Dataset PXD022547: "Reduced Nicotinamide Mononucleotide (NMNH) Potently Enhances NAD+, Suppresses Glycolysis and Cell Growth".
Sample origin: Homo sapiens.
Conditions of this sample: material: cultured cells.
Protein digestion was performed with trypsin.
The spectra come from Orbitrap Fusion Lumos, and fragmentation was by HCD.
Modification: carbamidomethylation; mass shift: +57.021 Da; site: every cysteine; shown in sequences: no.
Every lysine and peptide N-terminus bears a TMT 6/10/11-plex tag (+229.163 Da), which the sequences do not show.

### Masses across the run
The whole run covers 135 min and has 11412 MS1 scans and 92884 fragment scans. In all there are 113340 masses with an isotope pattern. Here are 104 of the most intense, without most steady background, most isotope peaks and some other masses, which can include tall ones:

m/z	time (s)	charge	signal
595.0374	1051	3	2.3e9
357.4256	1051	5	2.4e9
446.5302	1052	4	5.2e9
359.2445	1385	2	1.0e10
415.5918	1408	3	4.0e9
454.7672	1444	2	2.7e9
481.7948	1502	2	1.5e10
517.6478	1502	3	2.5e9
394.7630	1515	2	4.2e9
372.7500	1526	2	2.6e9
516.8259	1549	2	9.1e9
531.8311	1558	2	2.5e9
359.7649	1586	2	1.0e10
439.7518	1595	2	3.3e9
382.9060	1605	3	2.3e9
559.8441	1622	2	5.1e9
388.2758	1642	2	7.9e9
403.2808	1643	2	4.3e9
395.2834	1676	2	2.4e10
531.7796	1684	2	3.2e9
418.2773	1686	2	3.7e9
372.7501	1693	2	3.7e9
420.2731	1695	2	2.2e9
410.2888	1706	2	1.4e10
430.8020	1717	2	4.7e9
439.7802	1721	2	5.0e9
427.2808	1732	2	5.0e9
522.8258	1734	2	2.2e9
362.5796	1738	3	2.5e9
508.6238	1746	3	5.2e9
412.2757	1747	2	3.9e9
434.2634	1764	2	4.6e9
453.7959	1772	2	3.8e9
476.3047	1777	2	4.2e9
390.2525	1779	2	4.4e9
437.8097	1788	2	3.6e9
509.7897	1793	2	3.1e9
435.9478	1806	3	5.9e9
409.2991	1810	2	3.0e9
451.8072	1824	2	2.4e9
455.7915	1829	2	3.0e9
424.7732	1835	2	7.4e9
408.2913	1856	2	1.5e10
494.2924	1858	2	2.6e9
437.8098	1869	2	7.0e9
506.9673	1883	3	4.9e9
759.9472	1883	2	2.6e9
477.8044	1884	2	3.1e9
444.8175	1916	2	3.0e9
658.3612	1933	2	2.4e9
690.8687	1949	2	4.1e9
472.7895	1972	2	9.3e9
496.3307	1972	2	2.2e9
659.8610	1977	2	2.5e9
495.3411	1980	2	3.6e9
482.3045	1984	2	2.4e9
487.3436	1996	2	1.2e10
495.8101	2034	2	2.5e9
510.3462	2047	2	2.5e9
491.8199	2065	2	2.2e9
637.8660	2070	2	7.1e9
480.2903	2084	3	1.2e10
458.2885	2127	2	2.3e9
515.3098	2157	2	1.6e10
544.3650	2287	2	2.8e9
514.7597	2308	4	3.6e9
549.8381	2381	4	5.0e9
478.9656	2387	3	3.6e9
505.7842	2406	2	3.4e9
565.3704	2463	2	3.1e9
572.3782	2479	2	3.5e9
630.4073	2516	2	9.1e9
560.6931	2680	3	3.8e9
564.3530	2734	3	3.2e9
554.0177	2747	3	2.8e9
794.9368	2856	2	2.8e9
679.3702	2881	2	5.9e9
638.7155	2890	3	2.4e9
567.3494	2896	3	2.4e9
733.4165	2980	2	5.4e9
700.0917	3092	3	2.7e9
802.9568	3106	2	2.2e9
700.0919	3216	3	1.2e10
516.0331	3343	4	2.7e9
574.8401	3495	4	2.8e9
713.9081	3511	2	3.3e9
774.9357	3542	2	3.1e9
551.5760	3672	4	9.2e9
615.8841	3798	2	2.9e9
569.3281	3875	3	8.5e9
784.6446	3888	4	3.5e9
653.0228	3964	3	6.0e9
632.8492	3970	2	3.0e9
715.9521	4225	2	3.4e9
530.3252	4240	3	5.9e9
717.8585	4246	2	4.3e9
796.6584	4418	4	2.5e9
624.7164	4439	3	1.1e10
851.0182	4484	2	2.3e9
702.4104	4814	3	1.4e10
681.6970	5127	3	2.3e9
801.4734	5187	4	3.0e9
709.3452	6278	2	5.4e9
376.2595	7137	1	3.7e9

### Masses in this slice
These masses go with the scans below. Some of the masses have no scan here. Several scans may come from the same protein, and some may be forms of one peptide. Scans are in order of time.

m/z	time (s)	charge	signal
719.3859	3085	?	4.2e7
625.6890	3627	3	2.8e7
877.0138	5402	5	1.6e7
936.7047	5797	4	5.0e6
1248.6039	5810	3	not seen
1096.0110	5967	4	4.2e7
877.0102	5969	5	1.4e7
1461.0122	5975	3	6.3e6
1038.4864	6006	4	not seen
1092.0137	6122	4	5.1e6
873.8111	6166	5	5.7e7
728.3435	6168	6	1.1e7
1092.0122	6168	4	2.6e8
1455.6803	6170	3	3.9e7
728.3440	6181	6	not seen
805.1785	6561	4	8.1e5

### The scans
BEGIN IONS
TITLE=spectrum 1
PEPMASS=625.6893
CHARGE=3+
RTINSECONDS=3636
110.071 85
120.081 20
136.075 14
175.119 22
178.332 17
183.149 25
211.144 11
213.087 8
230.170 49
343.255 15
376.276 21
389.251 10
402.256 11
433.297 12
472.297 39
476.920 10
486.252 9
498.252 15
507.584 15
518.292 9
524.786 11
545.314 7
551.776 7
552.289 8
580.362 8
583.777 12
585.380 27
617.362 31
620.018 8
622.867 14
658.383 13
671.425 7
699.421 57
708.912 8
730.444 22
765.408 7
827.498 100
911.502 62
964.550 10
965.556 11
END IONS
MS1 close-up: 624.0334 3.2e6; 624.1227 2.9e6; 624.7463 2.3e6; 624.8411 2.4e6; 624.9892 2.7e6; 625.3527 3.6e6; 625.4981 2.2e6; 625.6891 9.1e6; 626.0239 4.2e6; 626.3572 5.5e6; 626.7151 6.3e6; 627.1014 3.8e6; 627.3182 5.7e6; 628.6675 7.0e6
Explained peaks:
* 175.119 = y1 +R
* 389.251 = y3 +TL
* 518.292 = y4 +E
* 617.362 = y5 +V
* 730.444 = y6 +I
* 827.498 = y7 +P
* 964.550 = y8 +H
* 343.255 = b1 +L
* 472.297 = b2 +E
* 585.380 = b3 +I
* 699.421 = b4 +N
* 911.502 = b6 +PD
* 524.786 = b7^2 +H
* 671.425 = a4
* 620.018 = precursor-NH3^3
* 183.149 = int(PI-CO)
* 211.144 = int(PI)
* 213.087 = int(PD)
* 110.071 = immonium H
* 230.170 = tag ion
* 965.556 = y8 13C
Proposed peptides:
  LEINPDHPIVETLR - 0.99

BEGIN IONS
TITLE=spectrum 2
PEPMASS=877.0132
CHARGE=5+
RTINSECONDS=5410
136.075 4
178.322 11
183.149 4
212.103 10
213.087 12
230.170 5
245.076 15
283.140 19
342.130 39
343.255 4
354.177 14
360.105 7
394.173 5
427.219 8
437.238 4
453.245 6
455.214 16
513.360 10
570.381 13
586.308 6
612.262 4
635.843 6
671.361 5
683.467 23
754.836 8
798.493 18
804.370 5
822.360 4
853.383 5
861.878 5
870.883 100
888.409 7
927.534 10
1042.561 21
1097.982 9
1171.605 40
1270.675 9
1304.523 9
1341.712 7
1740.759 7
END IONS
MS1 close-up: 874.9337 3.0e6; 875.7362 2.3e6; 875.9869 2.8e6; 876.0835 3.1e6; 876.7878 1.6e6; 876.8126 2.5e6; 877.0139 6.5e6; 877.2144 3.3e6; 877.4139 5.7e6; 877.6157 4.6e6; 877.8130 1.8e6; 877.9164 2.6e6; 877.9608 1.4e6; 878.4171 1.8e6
Explained peaks:
* 343.255 = b1 +L
* 513.360 = b3 +GL
* 570.381 = b4 +G
* 683.467 = b5 +I
* 798.493 = b6 +D
* 927.534 = b7 +E
* 1042.561 = b8 +D
* 1171.605 = b9 +E
* 1270.675 = b10 +V
* 1341.712 = b11 +A
* 888.409 = y8-CH4SO
* 1304.523 = y12-CH4SO
* 1740.759 = y16-CH4SO
* 283.140 = int(PNA)
* 342.130 = int(PDE)
* 354.177 = int(PNAA)
* 360.105 = int(DED)
* 437.238 = int(EIPP)
* 453.245 = int(PNAAV)
* 455.214 = int(PDEI)
* 230.170 = tag ion
Proposed peptides:
  LGLGIDEDEVAAEEPNAAVPDEIPPLEGDEDASRM[Oxidation]EEVD - 0.90

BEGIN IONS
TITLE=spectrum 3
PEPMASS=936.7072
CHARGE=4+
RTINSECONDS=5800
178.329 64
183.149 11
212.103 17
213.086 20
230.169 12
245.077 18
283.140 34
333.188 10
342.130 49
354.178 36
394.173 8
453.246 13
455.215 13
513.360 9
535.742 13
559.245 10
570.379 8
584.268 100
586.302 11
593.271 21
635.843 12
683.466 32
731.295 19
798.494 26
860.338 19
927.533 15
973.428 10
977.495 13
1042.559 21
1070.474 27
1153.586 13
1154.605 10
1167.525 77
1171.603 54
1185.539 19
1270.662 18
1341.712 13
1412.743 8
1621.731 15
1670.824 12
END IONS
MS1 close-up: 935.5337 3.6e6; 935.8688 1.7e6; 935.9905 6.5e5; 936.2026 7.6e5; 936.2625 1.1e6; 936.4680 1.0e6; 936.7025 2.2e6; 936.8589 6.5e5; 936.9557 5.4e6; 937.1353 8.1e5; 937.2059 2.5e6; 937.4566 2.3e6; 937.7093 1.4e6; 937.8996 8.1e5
Explained peaks: no ion series assigned
Proposed peptides: no confident match

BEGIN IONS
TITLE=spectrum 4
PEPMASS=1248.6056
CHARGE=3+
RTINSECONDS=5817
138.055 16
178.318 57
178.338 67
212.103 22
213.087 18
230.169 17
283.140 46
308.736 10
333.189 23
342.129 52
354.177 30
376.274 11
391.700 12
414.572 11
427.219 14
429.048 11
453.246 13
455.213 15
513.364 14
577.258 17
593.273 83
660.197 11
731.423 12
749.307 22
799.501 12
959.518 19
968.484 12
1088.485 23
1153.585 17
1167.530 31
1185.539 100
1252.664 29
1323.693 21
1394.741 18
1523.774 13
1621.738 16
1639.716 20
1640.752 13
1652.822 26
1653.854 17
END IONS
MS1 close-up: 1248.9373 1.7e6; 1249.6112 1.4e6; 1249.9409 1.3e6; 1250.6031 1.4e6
Explained peaks:
* 333.189 = y3 +ASR
* 577.258 = y5 +ED
* 749.307 = y7 +GD
* 1088.485 = y10 +PLE
* 1185.539 = y11 +P
* 593.273 = y11^2
* 513.364 = b3 +LGL
* 1153.585 = b9
* 1252.664 = b10 +V
* 1323.693 = b11 +A
* 1394.741 = b12 +A
* 1523.774 = b13 +E
* 1652.822 = b14 +E
* 1167.530 = y11-H2O
* 1621.738 = y15-H2O
* 212.103 = int(PN)
* 213.087 = int(PD)
* 283.140 = int(PNA)
* 342.129 = int(PDE)
* 354.177 = int(PNAA)
* 453.246 = int(PNAAV)
* 455.213 = int(PDEI)
* 230.169 = tag ion
Proposed peptides:
  LGLGID[Dehydrated]EDEVAAEEPNAAVPDEIPPLEGDEDASR - 0.15
  LGLGIDED[Dehydrated]EVAAEEPNAAVPDEIPPLEGDEDASR - 0.15
  another sequence or form - 0.70
The doubt is over which residue is modified.

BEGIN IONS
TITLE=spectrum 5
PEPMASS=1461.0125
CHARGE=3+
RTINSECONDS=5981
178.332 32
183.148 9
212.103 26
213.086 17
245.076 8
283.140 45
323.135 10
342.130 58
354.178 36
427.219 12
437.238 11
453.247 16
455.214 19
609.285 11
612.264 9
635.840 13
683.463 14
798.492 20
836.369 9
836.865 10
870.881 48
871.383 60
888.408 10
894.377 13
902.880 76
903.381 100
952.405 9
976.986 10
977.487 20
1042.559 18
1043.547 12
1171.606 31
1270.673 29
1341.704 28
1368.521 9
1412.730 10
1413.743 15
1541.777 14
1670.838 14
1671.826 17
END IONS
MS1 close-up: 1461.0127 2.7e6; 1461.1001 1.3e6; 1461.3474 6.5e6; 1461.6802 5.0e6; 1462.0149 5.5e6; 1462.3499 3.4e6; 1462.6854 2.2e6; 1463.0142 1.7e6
The same neutral mass as scan 2, at another charge, but 10 min later. Recurring here: that scan's b5, b6, b8, b9, b10 and b11.
Explained peaks:
* 952.405 = y8
* 1368.521 = y12
* 902.880 = y16^2
* 683.463 = b5
* 798.492 = b6 +D
* 1042.559 = b8 +ED
* 1171.606 = b9 +E
* 1270.673 = b10 +V
* 1341.704 = b11 +A
* 1412.730 = b12 +A
* 1541.777 = b13 +E
* 1670.838 = b14 +E
* 888.408 = y8-CH4SO
* 870.881 = y16-CH4SO^2
* 894.377 = y16-NH3^2
* 283.140 = int(PNA)
* 342.130 = int(PDE)
* 354.178 = int(PNAA)
* 437.238 = int(EIPP)
* 453.247 = int(PNAAV)
* 455.214 = int(PDEI)
* 609.285 = int(PPLEGD)
* 871.383 = y16-CH4SO^2 13C
* 903.381 = y16^2 13C
* 1413.743 = b12 13C
Proposed peptides:
  LGLGIDEDEVAAEEPNAAVPDEIPPLEGDEDASRM[Oxidation]EEVD - 0.90

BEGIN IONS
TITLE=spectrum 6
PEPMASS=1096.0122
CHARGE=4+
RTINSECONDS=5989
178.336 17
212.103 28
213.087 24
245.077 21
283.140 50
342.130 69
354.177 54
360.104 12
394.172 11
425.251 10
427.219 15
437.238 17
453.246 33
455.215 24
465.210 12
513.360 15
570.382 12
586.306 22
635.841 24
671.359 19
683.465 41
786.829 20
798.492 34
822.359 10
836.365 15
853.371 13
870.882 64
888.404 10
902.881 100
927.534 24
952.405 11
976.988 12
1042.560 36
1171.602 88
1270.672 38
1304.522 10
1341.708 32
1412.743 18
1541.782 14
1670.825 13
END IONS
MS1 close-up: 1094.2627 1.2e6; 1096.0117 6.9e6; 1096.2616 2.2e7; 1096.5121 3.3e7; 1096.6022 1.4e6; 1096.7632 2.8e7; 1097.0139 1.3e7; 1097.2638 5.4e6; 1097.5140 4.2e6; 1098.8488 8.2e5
The same neutral mass as scan 5, at another charge and at about the same time. Recurring here: that scan's b9, b10, b11, b12, b13, b14, y8 and y16^2.
Explained peaks:
* 952.405 = y8
* 902.881 = y16^2
* 513.360 = b3 +LGL
* 570.382 = b4 +G
* 683.465 = b5 +I
* 798.492 = b6 +D
* 927.534 = b7 +E
* 1042.560 = b8 +D
* 1171.602 = b9 +E
* 1270.672 = b10 +V
* 1341.708 = b11 +A
* 1412.743 = b12 +A
* 1541.782 = b13 +E
* 1670.825 = b14 +E
* 888.404 = y8-CH4SO
* 1304.522 = y12-CH4SO
* 870.882 = y16-CH4SO^2
* 212.103 = int(PN)
* 213.087 = int(PD)
* 245.077 = int(DE)
* 283.140 = int(PNA)
* 342.130 = int(PDE)
* 354.177 = int(PNAA)
* 360.104 = int(DED)
* 437.238 = int(EIPP)
* 453.246 = int(PNAAV)
* 455.215 = int(PDEI)
Proposed peptides:
  LGLGIDEDEVAAEEPNAAVPDEIPPLEGDEDASRM[Oxidation]EEVD - 0.90

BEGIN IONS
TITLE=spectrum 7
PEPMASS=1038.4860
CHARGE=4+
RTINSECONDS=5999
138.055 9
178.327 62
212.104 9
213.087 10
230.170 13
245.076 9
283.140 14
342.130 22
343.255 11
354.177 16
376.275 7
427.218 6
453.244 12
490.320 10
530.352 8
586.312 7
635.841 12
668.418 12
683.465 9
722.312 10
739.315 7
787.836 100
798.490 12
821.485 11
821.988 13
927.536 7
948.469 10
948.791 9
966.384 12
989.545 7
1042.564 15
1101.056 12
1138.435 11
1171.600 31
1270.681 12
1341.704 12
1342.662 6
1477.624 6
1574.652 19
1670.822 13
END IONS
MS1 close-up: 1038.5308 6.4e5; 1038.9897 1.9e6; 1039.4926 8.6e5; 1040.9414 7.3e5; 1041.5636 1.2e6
Relative to scan 5, this peptide measures about 230.10 Da lighter. The peaks in common include scan 5's b5, b6, b8, b9, b10, b11 and b14. Moved by the same mass, divided by the ion's charge: scan 5's y8 to 722.312 (y6 here), y12 to 1138.435 (y10 here), y16^2 to 787.836 (y14^2 here).
Explained peaks:
* 722.312 = y6
* 966.384 = y8 +ED
* 1138.435 = y10 +GD
* 1477.624 = y13 +PLE
* 739.315 = y13^2
* 1574.652 = y14 +P
* 787.836 = y14^2
* 343.255 = b1 +L
* 683.465 = b5
* 798.490 = b6 +D
* 927.536 = b7 +E
* 1042.564 = b8 +D
* 1171.600 = b9 +E
* 1270.681 = b10 +V
* 1341.704 = b11 +A
* 1670.822 = b14 +AEE
* 212.104 = int(PN)
* 213.087 = int(PD)
* 245.076 = int(DE)
* 283.140 = int(PNA)
* 342.130 = int(PDE)
* 354.177 = int(PNAA)
* 453.244 = int(PNAAV)
* 230.170 = tag ion
Proposed peptides:
  LGLGIDEDEVAAEEPNAAVPDEIPPLEGDEDASRMEE - 0.90

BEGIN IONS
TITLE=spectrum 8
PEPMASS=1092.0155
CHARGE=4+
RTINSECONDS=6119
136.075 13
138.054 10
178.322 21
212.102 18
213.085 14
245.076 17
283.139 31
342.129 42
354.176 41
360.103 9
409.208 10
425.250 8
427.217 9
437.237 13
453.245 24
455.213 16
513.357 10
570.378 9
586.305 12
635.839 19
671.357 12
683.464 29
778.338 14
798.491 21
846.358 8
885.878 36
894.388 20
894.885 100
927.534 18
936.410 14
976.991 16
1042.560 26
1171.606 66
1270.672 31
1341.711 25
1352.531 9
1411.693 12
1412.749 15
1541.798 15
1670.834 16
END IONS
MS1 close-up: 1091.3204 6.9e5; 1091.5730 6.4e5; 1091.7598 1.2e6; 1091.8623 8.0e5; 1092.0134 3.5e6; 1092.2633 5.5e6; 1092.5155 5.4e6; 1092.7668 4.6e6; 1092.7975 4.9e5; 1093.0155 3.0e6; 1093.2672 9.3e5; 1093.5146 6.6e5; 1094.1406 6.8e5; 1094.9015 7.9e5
Against scan 5, the neutral mass is about 15.98 Da lighter. The peaks in common include scan 5's b6, b8, b9, b10, b11, b12, b13 and b14. Shifted by that mass, divided by the ion's charge: scan 5's y8 to 936.410, y12 to 1352.531, y16^2 to 894.885.
Explained peaks:
* 778.338 = y6
* 936.410 = y8 +AS
* 1352.531 = y12
* 846.358 = y15^2 +PLE
* 894.885 = y16^2 +P
* 513.357 = b3 +LGL
* 570.378 = b4 +G
* 683.464 = b5 +I
* 798.491 = b6 +D
* 927.534 = b7 +E
* 1042.560 = b8 +D
* 1171.606 = b9 +E
* 1270.672 = b10 +V
* 1341.711 = b11 +A
* 1412.749 = b12 +A
* 1541.798 = b13 +E
* 1670.834 = b14 +E
* 885.878 = y16-H2O^2
* 212.102 = int(PN)
* 213.085 = int(PD)
* 245.076 = int(DE)
* 283.139 = int(PNA)
* 342.129 = int(PDE)
* 354.176 = int(PNAA)
* 360.103 = int(DED)
* 437.237 = int(EIPP)
* 453.245 = int(PNAAV)
* 455.213 = int(PDEI)
Proposed peptides:
  LGLGIDEDEVAAEEPNAAVPDEIPPLEGDEDASRMEEVD - 0.90

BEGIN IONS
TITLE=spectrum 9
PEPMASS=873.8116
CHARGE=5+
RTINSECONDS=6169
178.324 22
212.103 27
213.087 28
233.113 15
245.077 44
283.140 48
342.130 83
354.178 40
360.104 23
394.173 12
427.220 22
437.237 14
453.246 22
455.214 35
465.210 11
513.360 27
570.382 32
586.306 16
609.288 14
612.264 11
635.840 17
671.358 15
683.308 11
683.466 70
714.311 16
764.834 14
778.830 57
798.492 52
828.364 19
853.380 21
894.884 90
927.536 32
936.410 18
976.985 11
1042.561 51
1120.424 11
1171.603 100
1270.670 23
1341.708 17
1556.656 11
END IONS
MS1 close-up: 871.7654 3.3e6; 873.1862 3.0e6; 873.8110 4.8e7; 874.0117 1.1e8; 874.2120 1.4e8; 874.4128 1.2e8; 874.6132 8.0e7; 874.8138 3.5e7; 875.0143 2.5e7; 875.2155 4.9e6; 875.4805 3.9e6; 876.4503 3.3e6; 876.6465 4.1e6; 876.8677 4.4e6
Same neutral mass as scan 8, at another charge. Shared peaks include that scan's b6, b7, b8, b9, b10, b11, y8 and y16^2.
Explained peaks:
* 233.113 = y2 +VD
* 936.410 = y8
* 894.884 = y16^2
* 513.360 = b3 +LGL
* 570.382 = b4 +G
* 683.466 = b5 +I
* 798.492 = b6 +D
* 927.536 = b7 +E
* 1042.561 = b8 +D
* 1171.603 = b9 +E
* 1270.670 = b10 +V
* 1341.708 = b11 +A
* 212.103 = int(PN)
* 213.087 = int(PD)
* 245.077 = int(DE)
* 283.140 = int(PNA)
* 342.130 = int(PDE)
* 354.178 = int(PNAA)
* 360.104 = int(DED)
* 437.237 = int(EIPP)
* 453.246 = int(PNAAV)
* 455.214 = int(PDEI)
* 609.288 = int(PPLEGD)
Proposed peptides:
  LGLGIDEDEVAAEEPNAAVPDEIPPLEGDEDASRMEEVD - 0.90

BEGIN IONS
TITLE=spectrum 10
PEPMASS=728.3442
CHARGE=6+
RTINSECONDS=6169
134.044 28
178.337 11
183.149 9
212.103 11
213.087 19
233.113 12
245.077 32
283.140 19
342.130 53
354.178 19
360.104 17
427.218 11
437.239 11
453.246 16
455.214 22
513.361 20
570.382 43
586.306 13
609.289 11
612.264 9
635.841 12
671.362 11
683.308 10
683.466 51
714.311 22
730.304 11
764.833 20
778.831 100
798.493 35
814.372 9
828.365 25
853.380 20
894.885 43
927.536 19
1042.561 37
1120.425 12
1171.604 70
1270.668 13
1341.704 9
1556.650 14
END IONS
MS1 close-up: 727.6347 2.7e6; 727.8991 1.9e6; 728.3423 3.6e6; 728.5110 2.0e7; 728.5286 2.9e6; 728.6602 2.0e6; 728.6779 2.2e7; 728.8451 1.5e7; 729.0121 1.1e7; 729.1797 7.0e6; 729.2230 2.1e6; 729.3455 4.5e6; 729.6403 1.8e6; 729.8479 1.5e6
The same neutral mass as scan 9, in a different charge state and at about the same time. Shared peaks include that scan's b6, b7, b8, b9, b10, b11, y2 and y16^2.
Explained peaks:
* 134.044 = y1 +D
* 233.113 = y2 +V
* 894.885 = y16^2
* 513.361 = b3 +LGL
* 570.382 = b4 +G
* 683.466 = b5 +I
* 798.493 = b6 +D
* 927.536 = b7 +E
* 1042.561 = b8 +D
* 1171.604 = b9 +E
* 1270.668 = b10 +V
* 1341.704 = b11 +A
* 212.103 = int(PN)
* 213.087 = int(PD)
* 245.077 = int(DE)
* 283.140 = int(PNA)
* 342.130 = int(PDE)
* 354.178 = int(PNAA)
* 360.104 = int(DED)
* 437.239 = int(EIPP)
* 453.246 = int(PNAAV)
* 455.214 = int(PDEI)
* 609.289 = int(PPLEGD)
Proposed peptides:
  LGLGIDEDEVAAEEPNAAVPDEIPPLEGDEDASRMEEVD - 0.90

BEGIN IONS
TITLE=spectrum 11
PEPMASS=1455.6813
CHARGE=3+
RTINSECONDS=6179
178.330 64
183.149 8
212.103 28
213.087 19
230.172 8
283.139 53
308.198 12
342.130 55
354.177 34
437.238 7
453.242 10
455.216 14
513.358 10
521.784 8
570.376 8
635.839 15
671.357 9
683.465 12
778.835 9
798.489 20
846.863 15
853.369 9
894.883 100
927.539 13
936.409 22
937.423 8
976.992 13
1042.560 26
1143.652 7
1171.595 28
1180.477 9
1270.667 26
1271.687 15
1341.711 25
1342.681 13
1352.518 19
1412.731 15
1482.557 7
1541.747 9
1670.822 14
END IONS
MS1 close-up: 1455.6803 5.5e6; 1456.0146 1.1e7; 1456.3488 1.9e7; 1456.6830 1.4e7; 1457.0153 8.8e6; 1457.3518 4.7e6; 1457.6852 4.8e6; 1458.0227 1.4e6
The same neutral mass as scan 9, at another charge and at about the same time. Recurring here: scan 9's b6, b7, b8, b9, b10, b11, y8 and y16^2.
Explained peaks:
* 936.409 = y8
* 1180.477 = y10 +ED
* 1352.518 = y12 +GD
* 894.883 = y16^2
* 513.358 = b3 +LGL
* 570.376 = b4 +G
* 683.465 = b5 +I
* 798.489 = b6 +D
* 927.539 = b7 +E
* 1042.560 = b8 +D
* 1171.595 = b9 +E
* 1270.667 = b10 +V
* 1341.711 = b11 +A
* 1412.731 = b12 +A
* 1670.822 = b14 +EE
* 212.103 = int(PN)
* 213.087 = int(PD)
* 283.139 = int(PNA)
* 308.198 = int(IPP)
* 342.130 = int(PDE)
* 354.177 = int(PNAA)
* 437.238 = int(EIPP)
* 453.242 = int(PNAAV)
* 230.172 = tag ion
Proposed peptides:
  LGLGIDEDEVAAEEPNAAVPDEIPPLEGDEDASRMEEVD - 0.90

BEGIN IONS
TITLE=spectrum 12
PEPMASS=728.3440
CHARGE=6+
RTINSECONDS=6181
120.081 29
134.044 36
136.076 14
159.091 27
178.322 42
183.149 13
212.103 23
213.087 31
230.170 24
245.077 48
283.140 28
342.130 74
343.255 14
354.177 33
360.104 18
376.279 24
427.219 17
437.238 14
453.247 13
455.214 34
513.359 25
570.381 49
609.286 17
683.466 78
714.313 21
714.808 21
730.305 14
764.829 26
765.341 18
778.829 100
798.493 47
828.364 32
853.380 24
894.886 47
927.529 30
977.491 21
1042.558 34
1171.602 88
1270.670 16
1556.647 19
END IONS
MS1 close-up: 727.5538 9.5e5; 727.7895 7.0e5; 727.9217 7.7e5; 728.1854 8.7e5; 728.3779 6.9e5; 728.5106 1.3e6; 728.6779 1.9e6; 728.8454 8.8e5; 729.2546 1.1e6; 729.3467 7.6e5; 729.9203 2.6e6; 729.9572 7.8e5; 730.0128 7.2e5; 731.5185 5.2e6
The same precursor as scan 10 and at about the same time. Recurring here: that scan's b5, b6, b7, b8, b9, b10, y1 and y16^2.
Explained peaks:
* 134.044 = y1 +D
* 894.886 = y16^2
* 343.255 = b1 +L
* 513.359 = b3 +GL
* 570.381 = b4 +G
* 683.466 = b5 +I
* 798.493 = b6 +D
* 927.529 = b7 +E
* 1042.558 = b8 +D
* 1171.602 = b9 +E
* 1270.670 = b10 +V
* 283.140 = int(PNA)
* 342.130 = int(PDE)
* 354.177 = int(PNAA)
* 360.104 = int(DED)
* 437.238 = int(EIPP)
* 453.247 = int(PNAAV)
* 455.214 = int(PDEI)
* 609.286 = int(PPLEGD)
* 230.170 = tag ion
Proposed peptides:
  LGLGIDEDEVAAEEPNAAVPDEIPPLEGDEDASRMEEVD - 0.90

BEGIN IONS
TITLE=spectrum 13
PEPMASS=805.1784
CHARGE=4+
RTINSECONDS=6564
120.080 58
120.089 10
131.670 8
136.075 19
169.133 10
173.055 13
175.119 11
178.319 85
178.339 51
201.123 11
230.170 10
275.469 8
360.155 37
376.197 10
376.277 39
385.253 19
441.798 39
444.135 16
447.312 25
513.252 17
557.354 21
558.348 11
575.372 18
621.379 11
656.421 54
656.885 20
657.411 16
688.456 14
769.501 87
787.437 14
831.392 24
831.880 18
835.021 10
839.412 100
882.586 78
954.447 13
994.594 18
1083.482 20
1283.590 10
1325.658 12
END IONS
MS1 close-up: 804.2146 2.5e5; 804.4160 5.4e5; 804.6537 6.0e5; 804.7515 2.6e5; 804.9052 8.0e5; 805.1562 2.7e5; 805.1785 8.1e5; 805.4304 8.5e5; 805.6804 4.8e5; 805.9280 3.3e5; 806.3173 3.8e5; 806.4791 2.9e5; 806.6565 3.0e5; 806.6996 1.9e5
Explained peaks:
* 175.119 = y1 +R
* 376.197 = y3 +SN
* 513.252 = y4 +H
* 839.412 = y7 +PQT
* 954.447 = y8 +D
* 1083.482 = y9 +E
* 1283.590 = y11 +SL
* 831.392 = y15^2
* 557.354 = b3 +DLV
* 656.421 = b4 +V
* 769.501 = b5 +L
* 882.586 = b6 +L
* 201.123 = int(LS)
* 120.080 = immonium F
* 230.170 = tag ion
Proposed peptides:
  DLVVLLFETALLSSGFSLEDPQTHSNR - 0.90

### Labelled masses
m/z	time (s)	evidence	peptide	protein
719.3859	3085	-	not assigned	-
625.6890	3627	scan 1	LEINPDHPIVETLR	HSP90AB1
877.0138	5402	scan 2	LGLGIDEDEVAAEEPNAAVPDEIPPLEGDEDASRM[Oxidation]EEVD	HSP90AB1
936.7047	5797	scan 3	not assigned	-
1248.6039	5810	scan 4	LGLGID[Dehydrated]EDEVAAEEPNAAVPDEIPPLEGDEDASR (only a guess)	HSP90AB1, if the peptide is right
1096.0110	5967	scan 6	LGLGIDEDEVAAEEPNAAVPDEIPPLEGDEDASRM[Oxidation]EEVD	HSP90AB1
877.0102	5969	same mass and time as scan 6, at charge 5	LGLGIDEDEVAAEEPNAAVPDEIPPLEGDEDASRM[Oxidation]EEVD	HSP90AB1
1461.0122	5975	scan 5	LGLGIDEDEVAAEEPNAAVPDEIPPLEGDEDASRM[Oxidation]EEVD	HSP90AB1
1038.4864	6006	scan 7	LGLGIDEDEVAAEEPNAAVPDEIPPLEGDEDASRMEE	HSP90AB1
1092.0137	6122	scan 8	LGLGIDEDEVAAEEPNAAVPDEIPPLEGDEDASRMEEVD	HSP90AB1
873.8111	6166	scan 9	LGLGIDEDEVAAEEPNAAVPDEIPPLEGDEDASRMEEVD	HSP90AB1
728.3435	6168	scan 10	LGLGIDEDEVAAEEPNAAVPDEIPPLEGDEDASRMEEVD	HSP90AB1
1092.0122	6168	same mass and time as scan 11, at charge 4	LGLGIDEDEVAAEEPNAAVPDEIPPLEGDEDASRMEEVD	HSP90AB1
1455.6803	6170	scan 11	LGLGIDEDEVAAEEPNAAVPDEIPPLEGDEDASRMEEVD	HSP90AB1
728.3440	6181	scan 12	LGLGIDEDEVAAEEPNAAVPDEIPPLEGDEDASRMEEVD	HSP90AB1
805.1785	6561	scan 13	DLVVLLFETALLSSGFSLEDPQTHSNR	HSP90AB1

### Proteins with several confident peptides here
- Scans 1, 2, 5, 6, 7, 8, 9, 10, 11, 12 and 13: 4 peptides of Heat shock protein HSP 90-beta (HSP90AB1, P08238). These scans cover residues 626-639, 653-679 and 686-724 of its 724 residues. Scan 4 may belong here too.